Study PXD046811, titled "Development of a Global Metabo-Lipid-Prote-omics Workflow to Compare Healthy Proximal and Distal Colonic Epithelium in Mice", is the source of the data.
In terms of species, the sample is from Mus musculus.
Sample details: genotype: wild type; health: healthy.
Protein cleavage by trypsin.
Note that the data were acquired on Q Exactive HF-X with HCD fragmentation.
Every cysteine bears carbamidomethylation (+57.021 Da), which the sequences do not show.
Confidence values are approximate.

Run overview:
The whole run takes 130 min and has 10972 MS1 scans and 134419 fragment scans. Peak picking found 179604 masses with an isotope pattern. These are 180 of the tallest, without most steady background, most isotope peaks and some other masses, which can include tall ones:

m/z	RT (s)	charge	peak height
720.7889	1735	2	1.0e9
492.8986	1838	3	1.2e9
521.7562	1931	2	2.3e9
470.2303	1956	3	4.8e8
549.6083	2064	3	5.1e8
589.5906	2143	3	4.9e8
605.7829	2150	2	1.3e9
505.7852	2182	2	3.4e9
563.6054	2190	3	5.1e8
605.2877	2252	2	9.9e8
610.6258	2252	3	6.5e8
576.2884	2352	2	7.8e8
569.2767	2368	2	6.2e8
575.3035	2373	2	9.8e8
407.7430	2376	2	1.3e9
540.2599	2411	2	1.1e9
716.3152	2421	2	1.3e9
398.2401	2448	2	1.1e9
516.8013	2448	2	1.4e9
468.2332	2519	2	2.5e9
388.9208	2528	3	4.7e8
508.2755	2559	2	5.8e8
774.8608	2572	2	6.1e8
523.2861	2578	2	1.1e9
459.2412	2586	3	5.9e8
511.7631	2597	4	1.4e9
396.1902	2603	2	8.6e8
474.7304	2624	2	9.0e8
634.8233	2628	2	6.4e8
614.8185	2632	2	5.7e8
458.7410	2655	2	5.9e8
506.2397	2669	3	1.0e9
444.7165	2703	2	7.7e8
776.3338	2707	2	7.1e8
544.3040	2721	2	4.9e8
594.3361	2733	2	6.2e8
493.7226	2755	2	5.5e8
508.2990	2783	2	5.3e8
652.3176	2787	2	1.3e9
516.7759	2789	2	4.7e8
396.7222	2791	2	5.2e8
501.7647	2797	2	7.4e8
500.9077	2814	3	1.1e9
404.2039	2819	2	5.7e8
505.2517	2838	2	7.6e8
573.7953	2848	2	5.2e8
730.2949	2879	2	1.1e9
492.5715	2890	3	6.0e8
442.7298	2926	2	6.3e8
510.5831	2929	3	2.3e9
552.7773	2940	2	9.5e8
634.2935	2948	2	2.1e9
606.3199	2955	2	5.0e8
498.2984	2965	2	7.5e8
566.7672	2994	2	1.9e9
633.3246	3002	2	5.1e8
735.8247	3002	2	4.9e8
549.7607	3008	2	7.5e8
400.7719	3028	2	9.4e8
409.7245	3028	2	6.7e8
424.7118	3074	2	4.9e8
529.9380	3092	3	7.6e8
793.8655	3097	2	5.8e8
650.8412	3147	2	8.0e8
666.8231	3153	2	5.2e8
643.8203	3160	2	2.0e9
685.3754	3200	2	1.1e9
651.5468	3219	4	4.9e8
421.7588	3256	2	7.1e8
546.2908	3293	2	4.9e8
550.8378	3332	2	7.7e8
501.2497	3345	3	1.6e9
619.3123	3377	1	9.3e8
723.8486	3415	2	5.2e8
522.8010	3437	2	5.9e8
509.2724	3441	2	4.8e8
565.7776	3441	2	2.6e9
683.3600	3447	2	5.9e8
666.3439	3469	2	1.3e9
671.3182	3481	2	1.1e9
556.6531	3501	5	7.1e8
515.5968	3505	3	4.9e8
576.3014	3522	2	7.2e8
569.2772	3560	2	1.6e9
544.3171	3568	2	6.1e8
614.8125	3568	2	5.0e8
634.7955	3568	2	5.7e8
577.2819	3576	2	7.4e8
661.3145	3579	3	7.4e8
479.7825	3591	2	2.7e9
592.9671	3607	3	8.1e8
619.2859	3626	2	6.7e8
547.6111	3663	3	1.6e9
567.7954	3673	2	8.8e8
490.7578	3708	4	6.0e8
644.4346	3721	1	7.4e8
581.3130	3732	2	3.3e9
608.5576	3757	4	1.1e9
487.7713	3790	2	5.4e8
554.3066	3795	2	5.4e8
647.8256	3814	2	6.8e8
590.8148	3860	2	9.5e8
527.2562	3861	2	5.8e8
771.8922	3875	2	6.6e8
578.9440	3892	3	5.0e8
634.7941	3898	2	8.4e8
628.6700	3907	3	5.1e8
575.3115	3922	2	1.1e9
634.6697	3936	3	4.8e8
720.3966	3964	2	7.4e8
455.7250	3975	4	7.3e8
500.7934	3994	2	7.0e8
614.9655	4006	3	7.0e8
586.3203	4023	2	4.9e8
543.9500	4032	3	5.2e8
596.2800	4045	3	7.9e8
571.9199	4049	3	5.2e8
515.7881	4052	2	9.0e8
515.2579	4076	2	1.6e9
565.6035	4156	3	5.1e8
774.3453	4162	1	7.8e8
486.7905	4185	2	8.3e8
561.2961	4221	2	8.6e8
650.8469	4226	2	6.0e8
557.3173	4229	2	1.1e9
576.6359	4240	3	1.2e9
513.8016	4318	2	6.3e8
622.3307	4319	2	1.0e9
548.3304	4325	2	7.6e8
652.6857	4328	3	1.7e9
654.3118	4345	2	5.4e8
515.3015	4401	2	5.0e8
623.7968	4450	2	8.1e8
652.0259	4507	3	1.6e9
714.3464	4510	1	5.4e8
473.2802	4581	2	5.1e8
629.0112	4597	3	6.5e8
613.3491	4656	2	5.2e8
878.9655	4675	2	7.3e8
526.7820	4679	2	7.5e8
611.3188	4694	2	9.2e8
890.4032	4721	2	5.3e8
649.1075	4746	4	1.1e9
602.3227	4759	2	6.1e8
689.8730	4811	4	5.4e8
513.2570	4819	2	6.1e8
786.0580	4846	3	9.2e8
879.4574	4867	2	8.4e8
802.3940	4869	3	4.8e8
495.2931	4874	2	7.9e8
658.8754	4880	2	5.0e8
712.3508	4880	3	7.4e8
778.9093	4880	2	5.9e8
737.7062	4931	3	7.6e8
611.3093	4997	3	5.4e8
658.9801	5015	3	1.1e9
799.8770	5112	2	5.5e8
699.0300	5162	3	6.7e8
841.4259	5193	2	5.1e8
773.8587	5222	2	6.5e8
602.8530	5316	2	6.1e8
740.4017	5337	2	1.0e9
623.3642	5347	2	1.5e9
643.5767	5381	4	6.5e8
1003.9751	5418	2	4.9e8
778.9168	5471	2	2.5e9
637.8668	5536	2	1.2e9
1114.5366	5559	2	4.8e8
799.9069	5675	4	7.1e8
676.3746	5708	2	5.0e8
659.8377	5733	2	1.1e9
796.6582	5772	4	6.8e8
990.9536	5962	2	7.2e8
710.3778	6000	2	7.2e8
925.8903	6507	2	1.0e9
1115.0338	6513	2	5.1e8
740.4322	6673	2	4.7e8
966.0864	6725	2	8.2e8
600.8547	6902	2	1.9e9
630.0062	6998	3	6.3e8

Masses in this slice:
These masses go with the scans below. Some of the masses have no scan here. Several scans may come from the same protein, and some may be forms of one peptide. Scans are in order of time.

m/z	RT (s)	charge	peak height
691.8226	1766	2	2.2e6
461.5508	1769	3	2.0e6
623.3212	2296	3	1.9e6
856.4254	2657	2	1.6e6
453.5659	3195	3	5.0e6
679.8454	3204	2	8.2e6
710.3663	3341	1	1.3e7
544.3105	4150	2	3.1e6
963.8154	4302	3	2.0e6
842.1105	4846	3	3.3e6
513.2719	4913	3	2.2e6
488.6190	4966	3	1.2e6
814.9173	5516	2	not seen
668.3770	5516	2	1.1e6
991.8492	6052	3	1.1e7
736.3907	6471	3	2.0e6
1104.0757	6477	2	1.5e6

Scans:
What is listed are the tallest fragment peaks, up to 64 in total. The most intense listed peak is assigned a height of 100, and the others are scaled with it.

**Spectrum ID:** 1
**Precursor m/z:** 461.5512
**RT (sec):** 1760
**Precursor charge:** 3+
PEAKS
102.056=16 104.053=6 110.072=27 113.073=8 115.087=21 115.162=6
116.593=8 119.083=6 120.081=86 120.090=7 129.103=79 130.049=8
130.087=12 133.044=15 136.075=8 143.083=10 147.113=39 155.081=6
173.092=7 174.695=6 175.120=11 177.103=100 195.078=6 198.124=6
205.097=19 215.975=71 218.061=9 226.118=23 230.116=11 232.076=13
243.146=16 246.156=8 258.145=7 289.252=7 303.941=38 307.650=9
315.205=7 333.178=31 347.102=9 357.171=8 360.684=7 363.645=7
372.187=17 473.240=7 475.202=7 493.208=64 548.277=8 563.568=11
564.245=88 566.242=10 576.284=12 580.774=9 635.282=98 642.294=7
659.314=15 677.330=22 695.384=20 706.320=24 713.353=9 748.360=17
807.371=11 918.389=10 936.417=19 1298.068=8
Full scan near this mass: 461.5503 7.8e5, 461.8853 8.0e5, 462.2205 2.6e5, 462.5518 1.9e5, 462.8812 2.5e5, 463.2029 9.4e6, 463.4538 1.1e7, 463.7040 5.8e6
What each peak is: imm E (102.06); AA-28 internal (115.09); imm F (120.08); y1-18 (129.10); y1-17 (130.09); imm C(cam) (133.04); AA internal (143.08); y1 (147.11); TA-18 internal (155.08); TA internal (173.09); a2 (177.10); b2 (205.10); CG internal (218.06); AC internal (232.08); NK internal (243.15); y2-18 (258.15); y3 (333.18); CGE internal (347.10); NKE internal (372.19); NKET internal (473.24); y4-18 (475.20); y4 (493.21); y5 (564.25); b5 (576.28); y11-18^2+ (580.77); y6 (635.28); b6-18 (659.31); b6 (677.33); y7 (706.32); b7 (748.36); y8 (807.37); y9-18 (918.39); y9 (936.42)
Suggested sequence: GFNKETAAACGEK, probability 99%

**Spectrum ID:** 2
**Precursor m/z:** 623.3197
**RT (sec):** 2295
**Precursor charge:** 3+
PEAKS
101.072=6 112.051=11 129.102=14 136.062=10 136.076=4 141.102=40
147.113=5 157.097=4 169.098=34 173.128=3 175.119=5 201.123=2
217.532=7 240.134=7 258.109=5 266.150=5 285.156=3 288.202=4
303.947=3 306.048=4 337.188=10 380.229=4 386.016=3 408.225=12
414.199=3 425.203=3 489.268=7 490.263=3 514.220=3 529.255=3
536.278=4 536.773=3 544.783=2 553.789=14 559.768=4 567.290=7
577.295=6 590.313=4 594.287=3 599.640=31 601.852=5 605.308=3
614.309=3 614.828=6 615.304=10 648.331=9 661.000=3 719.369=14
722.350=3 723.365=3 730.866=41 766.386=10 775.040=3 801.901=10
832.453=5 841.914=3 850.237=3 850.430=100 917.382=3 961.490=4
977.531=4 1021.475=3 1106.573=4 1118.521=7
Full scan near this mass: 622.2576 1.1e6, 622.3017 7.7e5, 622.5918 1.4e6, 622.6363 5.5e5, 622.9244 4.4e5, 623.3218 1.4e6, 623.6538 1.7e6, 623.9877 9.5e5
What each peak is: a2 (141.10); b2 (169.10); y1 (175.12); PAA internal (240.13); AAD internal (258.11); b3 (266.15); b4 (337.19); a5 (380.23); b5 (408.23); y10^2+ (489.27); y11-18^2+ (544.78); y11^2+ (553.79); y18^3+ (567.29); y19^3+ (599.64); y15-17^2+ (722.35); y15^2+ (730.87); y16^2+ (766.39); y17^2+ (801.90); y18-17^2+ (841.91); y18^2+ (850.43); y10 (977.53); y11 (1106.57)
Suggested sequence: APPAAPAADEPGSPGGPPRR, probability 90%

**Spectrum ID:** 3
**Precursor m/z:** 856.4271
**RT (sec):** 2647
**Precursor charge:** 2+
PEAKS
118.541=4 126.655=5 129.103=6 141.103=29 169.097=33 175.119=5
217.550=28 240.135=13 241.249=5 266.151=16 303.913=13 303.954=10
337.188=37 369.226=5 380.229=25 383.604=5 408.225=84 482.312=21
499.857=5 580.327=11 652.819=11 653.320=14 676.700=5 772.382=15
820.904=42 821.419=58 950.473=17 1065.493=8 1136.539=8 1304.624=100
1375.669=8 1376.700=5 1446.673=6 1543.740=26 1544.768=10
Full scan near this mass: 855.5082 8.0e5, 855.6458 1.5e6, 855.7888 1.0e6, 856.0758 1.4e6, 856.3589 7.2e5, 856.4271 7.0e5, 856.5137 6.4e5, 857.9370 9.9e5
Against scan 2, the neutral mass is about 156.10 Da lighter. Recurring here: scan 2's b2, b3, b4, b5 and y1. Moved by the same mass, divided by the ion's charge: that scan's y10 to 821.42 (y9 here), y11 to 950.47 (y10 here), y15^2+ to 652.82 (y14^2+ here), y18^2+ to 772.38 (y17^2+ here).
What each peak is: a2 (141.10); b2 (169.10); y1 (175.12); PAA internal (240.14); b3 (266.15); b4 (337.19); y3 (369.23); a5 (380.23); b5 (408.23); y6 (580.33); y14^2+ (652.82); y14^2+ isotope (653.32); y17^2+ (772.38); y18^2+ (820.90); y9 (821.42); y10 (950.47); y11 (1065.49); y12 (1136.54); y14 (1304.62); y15 (1375.67); y17 (1543.74)
Suggested sequence: APPAAPAADEPGSPGGPPR, probability 99%

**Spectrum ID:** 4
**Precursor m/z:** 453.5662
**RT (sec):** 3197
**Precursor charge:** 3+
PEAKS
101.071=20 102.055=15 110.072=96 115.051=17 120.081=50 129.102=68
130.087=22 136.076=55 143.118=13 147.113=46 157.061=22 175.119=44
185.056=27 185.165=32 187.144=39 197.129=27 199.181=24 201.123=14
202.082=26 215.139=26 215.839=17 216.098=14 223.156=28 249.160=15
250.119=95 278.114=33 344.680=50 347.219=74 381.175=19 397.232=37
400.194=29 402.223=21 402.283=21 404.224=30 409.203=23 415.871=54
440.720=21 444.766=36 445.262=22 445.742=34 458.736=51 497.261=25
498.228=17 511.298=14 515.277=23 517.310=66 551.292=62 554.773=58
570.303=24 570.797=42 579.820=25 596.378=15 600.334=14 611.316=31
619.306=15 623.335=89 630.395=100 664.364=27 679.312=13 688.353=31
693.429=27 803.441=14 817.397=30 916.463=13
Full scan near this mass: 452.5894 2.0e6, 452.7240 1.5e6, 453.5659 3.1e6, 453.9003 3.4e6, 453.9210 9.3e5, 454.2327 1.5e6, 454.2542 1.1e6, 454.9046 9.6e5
What each peak is: imm Q (101.07); imm E (102.06); imm H (110.07); imm F (120.08); y1 (175.12); b2-17 (185.06); b2 (202.08); y5^2+ (344.68); y6-18^2+ (400.19); y3 (404.22); y6^2+ (409.20); y7^2+ (458.74); y8^2+ (515.28); y4 (551.29); y9-18^2+ (570.30); y9-17^2+ (570.80); y5 (688.35); y6 (817.40); y7 (916.46)
Suggested sequence: SNQLVEHFTQR, probability 99%

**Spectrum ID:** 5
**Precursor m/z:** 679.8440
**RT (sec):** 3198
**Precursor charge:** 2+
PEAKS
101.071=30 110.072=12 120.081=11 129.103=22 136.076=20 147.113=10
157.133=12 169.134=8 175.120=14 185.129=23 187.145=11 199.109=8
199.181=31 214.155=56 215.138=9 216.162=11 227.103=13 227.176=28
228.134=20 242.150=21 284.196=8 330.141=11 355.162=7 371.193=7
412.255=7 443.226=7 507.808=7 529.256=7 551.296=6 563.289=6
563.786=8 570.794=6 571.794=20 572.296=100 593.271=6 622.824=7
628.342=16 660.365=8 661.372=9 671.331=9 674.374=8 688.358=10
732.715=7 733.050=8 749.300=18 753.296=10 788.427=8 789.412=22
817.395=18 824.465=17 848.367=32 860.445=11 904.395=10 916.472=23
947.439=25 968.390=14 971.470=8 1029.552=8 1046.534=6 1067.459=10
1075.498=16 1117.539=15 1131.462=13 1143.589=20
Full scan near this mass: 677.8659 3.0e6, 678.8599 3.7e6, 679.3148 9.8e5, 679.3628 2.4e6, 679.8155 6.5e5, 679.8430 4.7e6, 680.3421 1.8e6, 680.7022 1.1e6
The same neutral mass as scan 4, in a different charge state and at about the same time. Shared peaks include scan 4's y1, y4, y5, y6 and y7.
What each peak is: imm Q (101.07); imm H (110.07); imm F (120.08); y1 (175.12); b3 (330.14); b4 (443.23); y4 (551.30); y9-17^2+ (570.79); b6 (671.33); y5 (688.36); y6 (817.40); y7 (916.47); y8 (1029.55)
Suggested sequence: SNQLVEHFTQR, probability 90%

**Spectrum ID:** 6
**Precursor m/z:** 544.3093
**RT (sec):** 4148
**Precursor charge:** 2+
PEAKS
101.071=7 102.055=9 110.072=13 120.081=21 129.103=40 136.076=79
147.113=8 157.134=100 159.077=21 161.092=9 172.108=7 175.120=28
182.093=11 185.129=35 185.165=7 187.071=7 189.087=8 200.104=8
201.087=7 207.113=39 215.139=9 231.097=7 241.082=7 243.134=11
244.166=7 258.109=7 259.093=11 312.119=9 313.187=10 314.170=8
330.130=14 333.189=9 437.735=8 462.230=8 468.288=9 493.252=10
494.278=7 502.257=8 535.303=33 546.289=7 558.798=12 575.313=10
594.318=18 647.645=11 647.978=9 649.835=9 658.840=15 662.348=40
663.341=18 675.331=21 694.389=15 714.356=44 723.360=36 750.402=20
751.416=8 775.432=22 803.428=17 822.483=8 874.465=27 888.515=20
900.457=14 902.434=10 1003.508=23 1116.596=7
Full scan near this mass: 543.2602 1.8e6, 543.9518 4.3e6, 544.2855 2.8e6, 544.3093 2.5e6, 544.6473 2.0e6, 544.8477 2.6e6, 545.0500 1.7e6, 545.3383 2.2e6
What each peak is: a1 (101.07); imm E (102.06); a2 (172.11); y1 (175.12); b2-18 (182.09); b2 (200.10); b3 (313.19); y3 (333.19); y4 (462.23); precursor-18^2+ (535.30); y5 (575.31); y6 (662.35); y7 (775.43); y8 (888.52)
Suggested sequence: QALLSLEGTR, probability 99%

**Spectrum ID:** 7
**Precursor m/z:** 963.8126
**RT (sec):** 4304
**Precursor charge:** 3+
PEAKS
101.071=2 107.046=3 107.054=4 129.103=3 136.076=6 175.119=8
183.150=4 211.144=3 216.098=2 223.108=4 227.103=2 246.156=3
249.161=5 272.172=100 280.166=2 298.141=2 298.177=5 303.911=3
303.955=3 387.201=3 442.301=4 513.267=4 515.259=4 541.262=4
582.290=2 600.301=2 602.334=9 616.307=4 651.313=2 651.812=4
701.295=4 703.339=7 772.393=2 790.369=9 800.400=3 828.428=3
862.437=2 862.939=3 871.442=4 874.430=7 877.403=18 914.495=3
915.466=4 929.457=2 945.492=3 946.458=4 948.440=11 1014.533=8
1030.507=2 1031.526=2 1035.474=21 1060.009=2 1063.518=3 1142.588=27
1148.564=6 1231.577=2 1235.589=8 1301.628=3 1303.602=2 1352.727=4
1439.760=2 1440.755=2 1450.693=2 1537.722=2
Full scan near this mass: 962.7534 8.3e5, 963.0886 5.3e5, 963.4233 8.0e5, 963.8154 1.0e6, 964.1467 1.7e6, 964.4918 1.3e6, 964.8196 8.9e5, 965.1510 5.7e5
What each peak is: imm Q (101.07); y1 (175.12); PL-28 internal (183.15); PL internal (211.14); SQ internal (216.10); PE internal (227.10); y2 (272.17); PLS-18 internal (280.17); PLS internal (298.18); y3 (387.20); b4 (442.30); PLSSQ internal (513.27); y5 (515.26); PESVQ internal (541.26); PLSSQS internal (600.30); b5 (602.33); y6 (616.31); y7 (703.34); y8 (790.37); b7 (828.43); b16-18^2+ (862.44); b16-17^2+ (862.94); b16^2+ (871.44); y18^2+ (874.43); y9 (877.40); b8 (915.47); y19-18^2+ (929.46); y10 (948.44); b9 (1014.53); y11 (1035.47); b10 (1142.59); y12 (1148.56); y13 (1235.59); b12 (1352.73); b13 (1439.76); b13 isotope (1440.76); y15 (1450.69); y16 (1537.72)
Suggested sequence: KLTVCPESVQPLSSQSLSASSSTGADPR, probability 99%

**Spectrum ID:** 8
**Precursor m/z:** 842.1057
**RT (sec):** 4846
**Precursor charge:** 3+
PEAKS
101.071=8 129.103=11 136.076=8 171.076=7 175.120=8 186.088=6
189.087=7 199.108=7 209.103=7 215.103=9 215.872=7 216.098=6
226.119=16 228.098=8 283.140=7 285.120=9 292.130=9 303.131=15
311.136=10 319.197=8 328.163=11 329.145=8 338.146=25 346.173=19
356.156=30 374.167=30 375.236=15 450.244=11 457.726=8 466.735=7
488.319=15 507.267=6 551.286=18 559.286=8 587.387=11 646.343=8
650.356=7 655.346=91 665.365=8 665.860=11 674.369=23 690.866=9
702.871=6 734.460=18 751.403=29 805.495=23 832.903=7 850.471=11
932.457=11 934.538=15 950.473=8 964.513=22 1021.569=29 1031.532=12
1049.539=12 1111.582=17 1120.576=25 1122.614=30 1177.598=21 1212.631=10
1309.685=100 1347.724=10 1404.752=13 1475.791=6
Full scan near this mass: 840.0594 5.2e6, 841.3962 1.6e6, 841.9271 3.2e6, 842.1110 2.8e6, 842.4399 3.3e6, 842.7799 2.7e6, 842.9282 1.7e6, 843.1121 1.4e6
What each peak is: imm Q (101.07); y1 (175.12); b2 (209.10); AGP internal (226.12); QGP internal (283.14); y3 (375.24); b4 (450.24); b10-18^2+ (466.74); y4 (488.32); b5 (507.27); y5 (587.39); y12-18^2+ (665.37); y12-17^2+ (665.86); y12^2+ (674.37); y13^2+ (702.87); y6 (734.46); y7 (805.50); b10-18 (932.46); y8 (934.54); b10 (950.47); y9 (1021.57); b11-18 (1031.53); b11 (1049.54); b12 (1120.58); y10 (1122.61); b13 (1177.60); y12 (1347.72); y13 (1404.75); y14 (1475.79)
Suggested sequence: AHLQGPTGTSVAGPQTSEAFVITVR, probability 90%
Probably co-isolated: STGGAPTFNVTVTMTAK/2 at m/z 841.92, with b2 (189.09); b4 (303.13); y3 (319.20); b5 (374.17); y5 (551.29); y6 (650.36); y7 (751.40); y8 (850.47); y9 (964.51); y10 (1111.58); y11 (1212.63); y12 (1309.69)

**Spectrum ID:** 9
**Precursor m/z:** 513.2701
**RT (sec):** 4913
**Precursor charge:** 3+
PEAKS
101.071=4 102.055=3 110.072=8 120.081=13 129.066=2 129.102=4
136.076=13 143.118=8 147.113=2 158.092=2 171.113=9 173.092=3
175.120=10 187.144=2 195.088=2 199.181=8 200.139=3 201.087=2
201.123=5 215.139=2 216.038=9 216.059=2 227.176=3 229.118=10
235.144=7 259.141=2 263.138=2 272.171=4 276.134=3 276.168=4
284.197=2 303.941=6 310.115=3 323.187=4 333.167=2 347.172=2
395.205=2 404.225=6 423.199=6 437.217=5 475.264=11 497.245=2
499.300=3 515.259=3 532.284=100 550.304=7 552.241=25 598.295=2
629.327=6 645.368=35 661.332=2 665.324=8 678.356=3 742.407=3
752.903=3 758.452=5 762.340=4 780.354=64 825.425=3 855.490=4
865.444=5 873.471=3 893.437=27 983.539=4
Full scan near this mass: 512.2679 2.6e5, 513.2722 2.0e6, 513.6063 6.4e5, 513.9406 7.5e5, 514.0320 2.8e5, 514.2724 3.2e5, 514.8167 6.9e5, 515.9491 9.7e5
What each peak is: imm Q (101.07); imm E (102.06); imm H (110.07); GA internal (129.07); y1-17 (158.09); y1 (175.12); b2 (195.09); IL-28 internal (199.18); DL-28 internal (201.12); IL internal (227.18); DL internal (229.12); y2-17 (259.14); y2 (276.17); b3 (310.12); y6^2+ (323.19); b6^2+ (333.17); a4 (395.21); y3 (404.23); b4 (423.20); y4 (475.26); y5-17 (515.26); y5 (532.28); b5 (552.24); y6 (645.37); b6 (665.32); y7 (758.45); b7-18 (762.34); b7 (780.35); a8 (865.44); y8 (873.47); b8 (893.44)
Suggested sequence: HGDLELDILGAQTR, probability 99%
Probably co-isolated: AVLLDLEPR/2 at m/z 513.30, with b2 (171.11); y2 (272.17); b3 (284.20); y5 (629.33); y6 (742.41); y7 (855.49)

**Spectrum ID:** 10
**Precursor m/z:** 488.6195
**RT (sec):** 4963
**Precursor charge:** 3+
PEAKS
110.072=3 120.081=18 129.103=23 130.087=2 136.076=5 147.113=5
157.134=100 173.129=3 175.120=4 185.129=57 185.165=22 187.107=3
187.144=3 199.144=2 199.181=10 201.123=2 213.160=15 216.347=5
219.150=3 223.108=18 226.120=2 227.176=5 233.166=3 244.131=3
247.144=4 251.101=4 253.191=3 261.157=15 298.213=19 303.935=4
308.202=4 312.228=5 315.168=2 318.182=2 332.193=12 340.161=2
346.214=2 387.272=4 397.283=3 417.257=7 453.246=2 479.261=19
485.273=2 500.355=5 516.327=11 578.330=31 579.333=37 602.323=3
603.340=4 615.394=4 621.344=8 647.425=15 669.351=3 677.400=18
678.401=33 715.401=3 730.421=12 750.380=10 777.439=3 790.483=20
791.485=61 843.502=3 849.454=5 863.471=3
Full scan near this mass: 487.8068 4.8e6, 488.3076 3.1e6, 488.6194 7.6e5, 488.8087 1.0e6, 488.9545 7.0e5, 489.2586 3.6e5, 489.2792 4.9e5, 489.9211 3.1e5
What each peak is: imm F (120.08); y1-18 (129.10); y1-17 (130.09); y1 (147.11); y5^2+ (308.20); y3 (417.26); y4 (516.33); y5 (615.39); b5 (621.34); y6 (730.42); y7 (843.50); b7 (849.45)
Suggested sequence: KMFTLLDVVNRK, probability 90%
Probably co-isolated: AILVVFANK/2 at m/z 487.81, with b2 (185.13); y2 (261.16); b3 (298.21); y3 (332.19); b4 (397.28); y4 (479.26); y5 (578.33); y6 (677.40); y7 (790.48)

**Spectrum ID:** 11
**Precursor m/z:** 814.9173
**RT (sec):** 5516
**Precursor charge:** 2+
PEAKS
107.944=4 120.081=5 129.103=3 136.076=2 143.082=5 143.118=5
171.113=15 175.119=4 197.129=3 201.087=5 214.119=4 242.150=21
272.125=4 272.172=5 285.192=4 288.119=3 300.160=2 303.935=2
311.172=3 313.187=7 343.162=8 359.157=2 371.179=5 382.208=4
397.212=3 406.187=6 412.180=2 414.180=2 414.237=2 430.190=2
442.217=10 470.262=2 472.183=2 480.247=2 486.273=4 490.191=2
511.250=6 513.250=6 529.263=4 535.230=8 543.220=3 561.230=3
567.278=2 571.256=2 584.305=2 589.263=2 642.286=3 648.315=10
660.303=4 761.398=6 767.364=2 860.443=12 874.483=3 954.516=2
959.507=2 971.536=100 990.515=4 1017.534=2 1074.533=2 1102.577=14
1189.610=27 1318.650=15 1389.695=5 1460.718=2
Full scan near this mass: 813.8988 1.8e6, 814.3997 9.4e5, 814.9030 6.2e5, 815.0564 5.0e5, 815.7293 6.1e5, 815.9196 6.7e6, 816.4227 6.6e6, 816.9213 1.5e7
What each peak is: AA internal (143.08); a2 (143.12); b2 (171.11); y1 (175.12); AE internal (201.09); AAA internal (214.12); b3 (242.15); AAE internal (272.13); a4 (285.19); b4 (313.19); AAAE internal (343.16); y3 (406.19); y8^2+ (486.27); b6 (511.25); y4 (535.23); y5 (648.32); y6 (761.40); y7 (874.48); y8-17 (954.52); y8 (971.54)
Suggested sequence: VAAAES(-h2o)M(ox)PLLLECAR, probability 45%; or VAAAE(-h2o)SM(ox)PLLLECAR, probability 40%
The doubt is over which residue is modified.

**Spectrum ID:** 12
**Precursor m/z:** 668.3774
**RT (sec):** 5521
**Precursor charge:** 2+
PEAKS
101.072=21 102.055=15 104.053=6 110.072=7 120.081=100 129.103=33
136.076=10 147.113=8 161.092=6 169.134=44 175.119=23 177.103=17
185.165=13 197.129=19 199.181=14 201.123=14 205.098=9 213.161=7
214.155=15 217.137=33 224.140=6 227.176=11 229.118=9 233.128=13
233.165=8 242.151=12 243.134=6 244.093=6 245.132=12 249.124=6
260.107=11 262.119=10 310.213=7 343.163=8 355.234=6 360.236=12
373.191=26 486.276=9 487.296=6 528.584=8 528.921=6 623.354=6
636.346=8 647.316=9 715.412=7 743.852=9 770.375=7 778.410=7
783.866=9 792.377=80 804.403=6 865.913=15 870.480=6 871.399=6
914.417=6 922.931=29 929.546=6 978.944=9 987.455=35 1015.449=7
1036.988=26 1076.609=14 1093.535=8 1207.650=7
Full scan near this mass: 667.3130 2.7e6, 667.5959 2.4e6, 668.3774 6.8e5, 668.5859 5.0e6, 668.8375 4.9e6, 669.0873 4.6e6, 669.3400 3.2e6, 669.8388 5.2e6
What each peak is: imm M (104.05); imm F (120.08); y1 (175.12); y4 (487.30); y6 (715.41); y8 (929.55); y9 (1076.61); y10 (1207.65)
Suggested sequence: KMFTLLDVVNR, probability 99%

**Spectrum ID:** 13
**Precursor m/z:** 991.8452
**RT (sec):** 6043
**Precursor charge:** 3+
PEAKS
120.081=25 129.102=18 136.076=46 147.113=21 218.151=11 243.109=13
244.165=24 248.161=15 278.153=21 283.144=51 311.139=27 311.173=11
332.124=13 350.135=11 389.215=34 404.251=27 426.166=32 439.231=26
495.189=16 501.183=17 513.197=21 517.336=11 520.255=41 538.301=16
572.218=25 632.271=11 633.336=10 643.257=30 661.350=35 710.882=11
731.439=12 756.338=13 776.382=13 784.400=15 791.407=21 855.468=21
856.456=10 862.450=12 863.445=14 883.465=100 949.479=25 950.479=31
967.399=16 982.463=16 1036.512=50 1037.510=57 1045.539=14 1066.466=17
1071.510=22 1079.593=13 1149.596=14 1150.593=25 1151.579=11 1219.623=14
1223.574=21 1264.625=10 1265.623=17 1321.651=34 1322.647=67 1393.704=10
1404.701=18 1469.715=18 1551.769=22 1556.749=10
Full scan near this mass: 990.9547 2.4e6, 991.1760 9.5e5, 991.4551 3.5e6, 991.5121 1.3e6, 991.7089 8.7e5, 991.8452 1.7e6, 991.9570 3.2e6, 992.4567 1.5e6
What each peak is: none made
Suggested sequence: no reliable match
Some peaks fit a peptide that may have been co-isolated: YFDSFGDLSSASAIMGNAK/2 at m/z 990.95, with y1 (147.11); y2 (218.15); b2 (311.14); y4 (389.22); b3 (426.17); b4 (513.20); y5 (520.26); y6 (633.34); y8 (791.41); y9 (862.45); y10 (949.48); y11 (1036.51); y12 (1149.60); y13 (1264.63)

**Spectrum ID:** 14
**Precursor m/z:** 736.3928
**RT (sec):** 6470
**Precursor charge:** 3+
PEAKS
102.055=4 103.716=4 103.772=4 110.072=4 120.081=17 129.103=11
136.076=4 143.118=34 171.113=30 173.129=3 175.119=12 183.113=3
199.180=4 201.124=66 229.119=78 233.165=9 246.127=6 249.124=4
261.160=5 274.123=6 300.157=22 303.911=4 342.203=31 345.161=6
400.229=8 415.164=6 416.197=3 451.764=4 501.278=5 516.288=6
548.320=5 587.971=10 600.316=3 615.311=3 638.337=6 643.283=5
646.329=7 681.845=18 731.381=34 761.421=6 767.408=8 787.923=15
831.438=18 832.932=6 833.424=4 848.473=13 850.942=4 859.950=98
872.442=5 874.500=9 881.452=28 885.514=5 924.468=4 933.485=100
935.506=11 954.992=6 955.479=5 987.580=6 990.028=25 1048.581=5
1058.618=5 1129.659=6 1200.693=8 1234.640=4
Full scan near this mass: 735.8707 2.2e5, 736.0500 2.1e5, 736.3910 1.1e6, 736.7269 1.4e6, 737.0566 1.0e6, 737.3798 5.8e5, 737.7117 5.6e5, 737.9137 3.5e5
What each peak is: imm E (102.06); imm F (120.08); imm Y (136.08); y1 (175.12); a2 (201.12); b2 (229.12); LF-28 internal (233.17); LF internal (261.16); b3 (342.20); y7^2+ (451.76); y8^2+ (516.29); y4 (548.32); b6-18 (615.31); y10^2+ (646.33); y11^2+ (681.85); y12^2+ (731.38); y13^2+ (787.92); y14^2+ (831.44); y15-18^2+ (850.94); y15^2+ (859.95); y16^2+ (933.49); y17^2+ (990.03)
Suggested sequence: DLLFGSIVAMEEPTRPIYR, probability 99%
Probably co-isolated: GIEFPMADLDALSPIHTPQR/3 at m/z 736.72, with b2 (171.11); b3 (300.16); y3 (400.23); y4 (501.28); y5 (638.34); y7 (848.47); y8 (935.51)

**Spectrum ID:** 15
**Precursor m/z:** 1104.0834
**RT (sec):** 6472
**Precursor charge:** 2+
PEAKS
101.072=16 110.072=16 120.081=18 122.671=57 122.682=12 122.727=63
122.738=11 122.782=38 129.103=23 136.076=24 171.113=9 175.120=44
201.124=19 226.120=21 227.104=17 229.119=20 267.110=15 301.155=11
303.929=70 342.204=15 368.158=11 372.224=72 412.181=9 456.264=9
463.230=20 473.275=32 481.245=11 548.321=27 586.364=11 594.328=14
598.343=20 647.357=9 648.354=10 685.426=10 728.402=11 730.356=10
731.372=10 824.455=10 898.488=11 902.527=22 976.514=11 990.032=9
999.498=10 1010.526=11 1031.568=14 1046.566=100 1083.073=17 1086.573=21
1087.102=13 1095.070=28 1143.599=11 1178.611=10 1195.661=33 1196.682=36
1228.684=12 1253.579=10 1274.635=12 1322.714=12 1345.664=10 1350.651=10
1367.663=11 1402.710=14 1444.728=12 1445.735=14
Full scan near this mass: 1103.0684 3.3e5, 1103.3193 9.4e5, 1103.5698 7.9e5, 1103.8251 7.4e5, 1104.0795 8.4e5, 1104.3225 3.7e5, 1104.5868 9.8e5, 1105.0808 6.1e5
Same neutral mass as scan 14, in a different charge state and at about the same time. Shared peaks include scan 14's b2, b3, y1, y4, y12^2+ and y17^2+.
What each peak is: imm F (120.08); imm Y (136.08); y1 (175.12); a2 (201.12); b2 (229.12); b3 (342.20); y4 (548.32); b7-18 (728.40); y12^2+ (731.37); y7 (902.53); y17^2+ (990.03); y8 (1031.57); y18^2+ (1046.57); precursor-18^2+ (1095.07); y9-17 (1143.60); y10-17 (1274.64); y11-17 (1345.66); b13 (1402.71); y12-17 (1444.73); y12-17 isotope (1445.74)
Suggested sequence: DLLFGSIVAMEEPTRPIYR, probability 99%

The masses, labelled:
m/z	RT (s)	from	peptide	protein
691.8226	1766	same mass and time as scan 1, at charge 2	GFNKETAAACGEK	Tsn
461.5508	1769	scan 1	GFNKETAAACGEK	Tsn
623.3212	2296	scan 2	APPAAPAADEPGSPGGPPRR	Nhsl3
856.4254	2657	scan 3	APPAAPAADEPGSPGGPPR	Nhsl3
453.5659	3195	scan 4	SNQLVEHFTQR	Cspg4
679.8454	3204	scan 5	SNQLVEHFTQR	Cspg4
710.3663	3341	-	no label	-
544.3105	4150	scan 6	QALLSLEGTR	Cspg4
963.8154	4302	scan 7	KLTVCPESVQPLSSQSLSASSSTGADPR	Cspg4
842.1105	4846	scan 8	AHLQGPTGTSVAGPQTSEAFVITVR	Cspg4
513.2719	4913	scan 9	HGDLELDILGAQTR	Cspg4
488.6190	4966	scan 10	KMFTLLDVVNRK	Cspg4
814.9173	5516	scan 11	VAAAES(-h2o)M(ox)PLLLECAR (site uncertain)	Ipo5
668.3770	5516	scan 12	KMFTLLDVVNR	Cspg4
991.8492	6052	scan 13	no label	-
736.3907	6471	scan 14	DLLFGSIVAMEEPTRPIYR	Cspg4
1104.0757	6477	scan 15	DLLFGSIVAMEEPTRPIYR	Cspg4

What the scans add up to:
- Scans 2 and 3: 2 peptides of Isoform 2 of NHS-like protein 3 (Nhsl3, A2A7S8-2). These scans cover residues 5-24 of its 1070 residues.
- Scans 4, 5, 6, 7, 8, 9, 10, 12, 14 and 15: 8 peptides of Chondroitin sulfate proteoglycan 4 (Cspg4, Q8VHY0). These scans cover residues 479-504, 1067-1085, 1584-1621, 1807-1831 and 2111-2121 of its 2327 residues.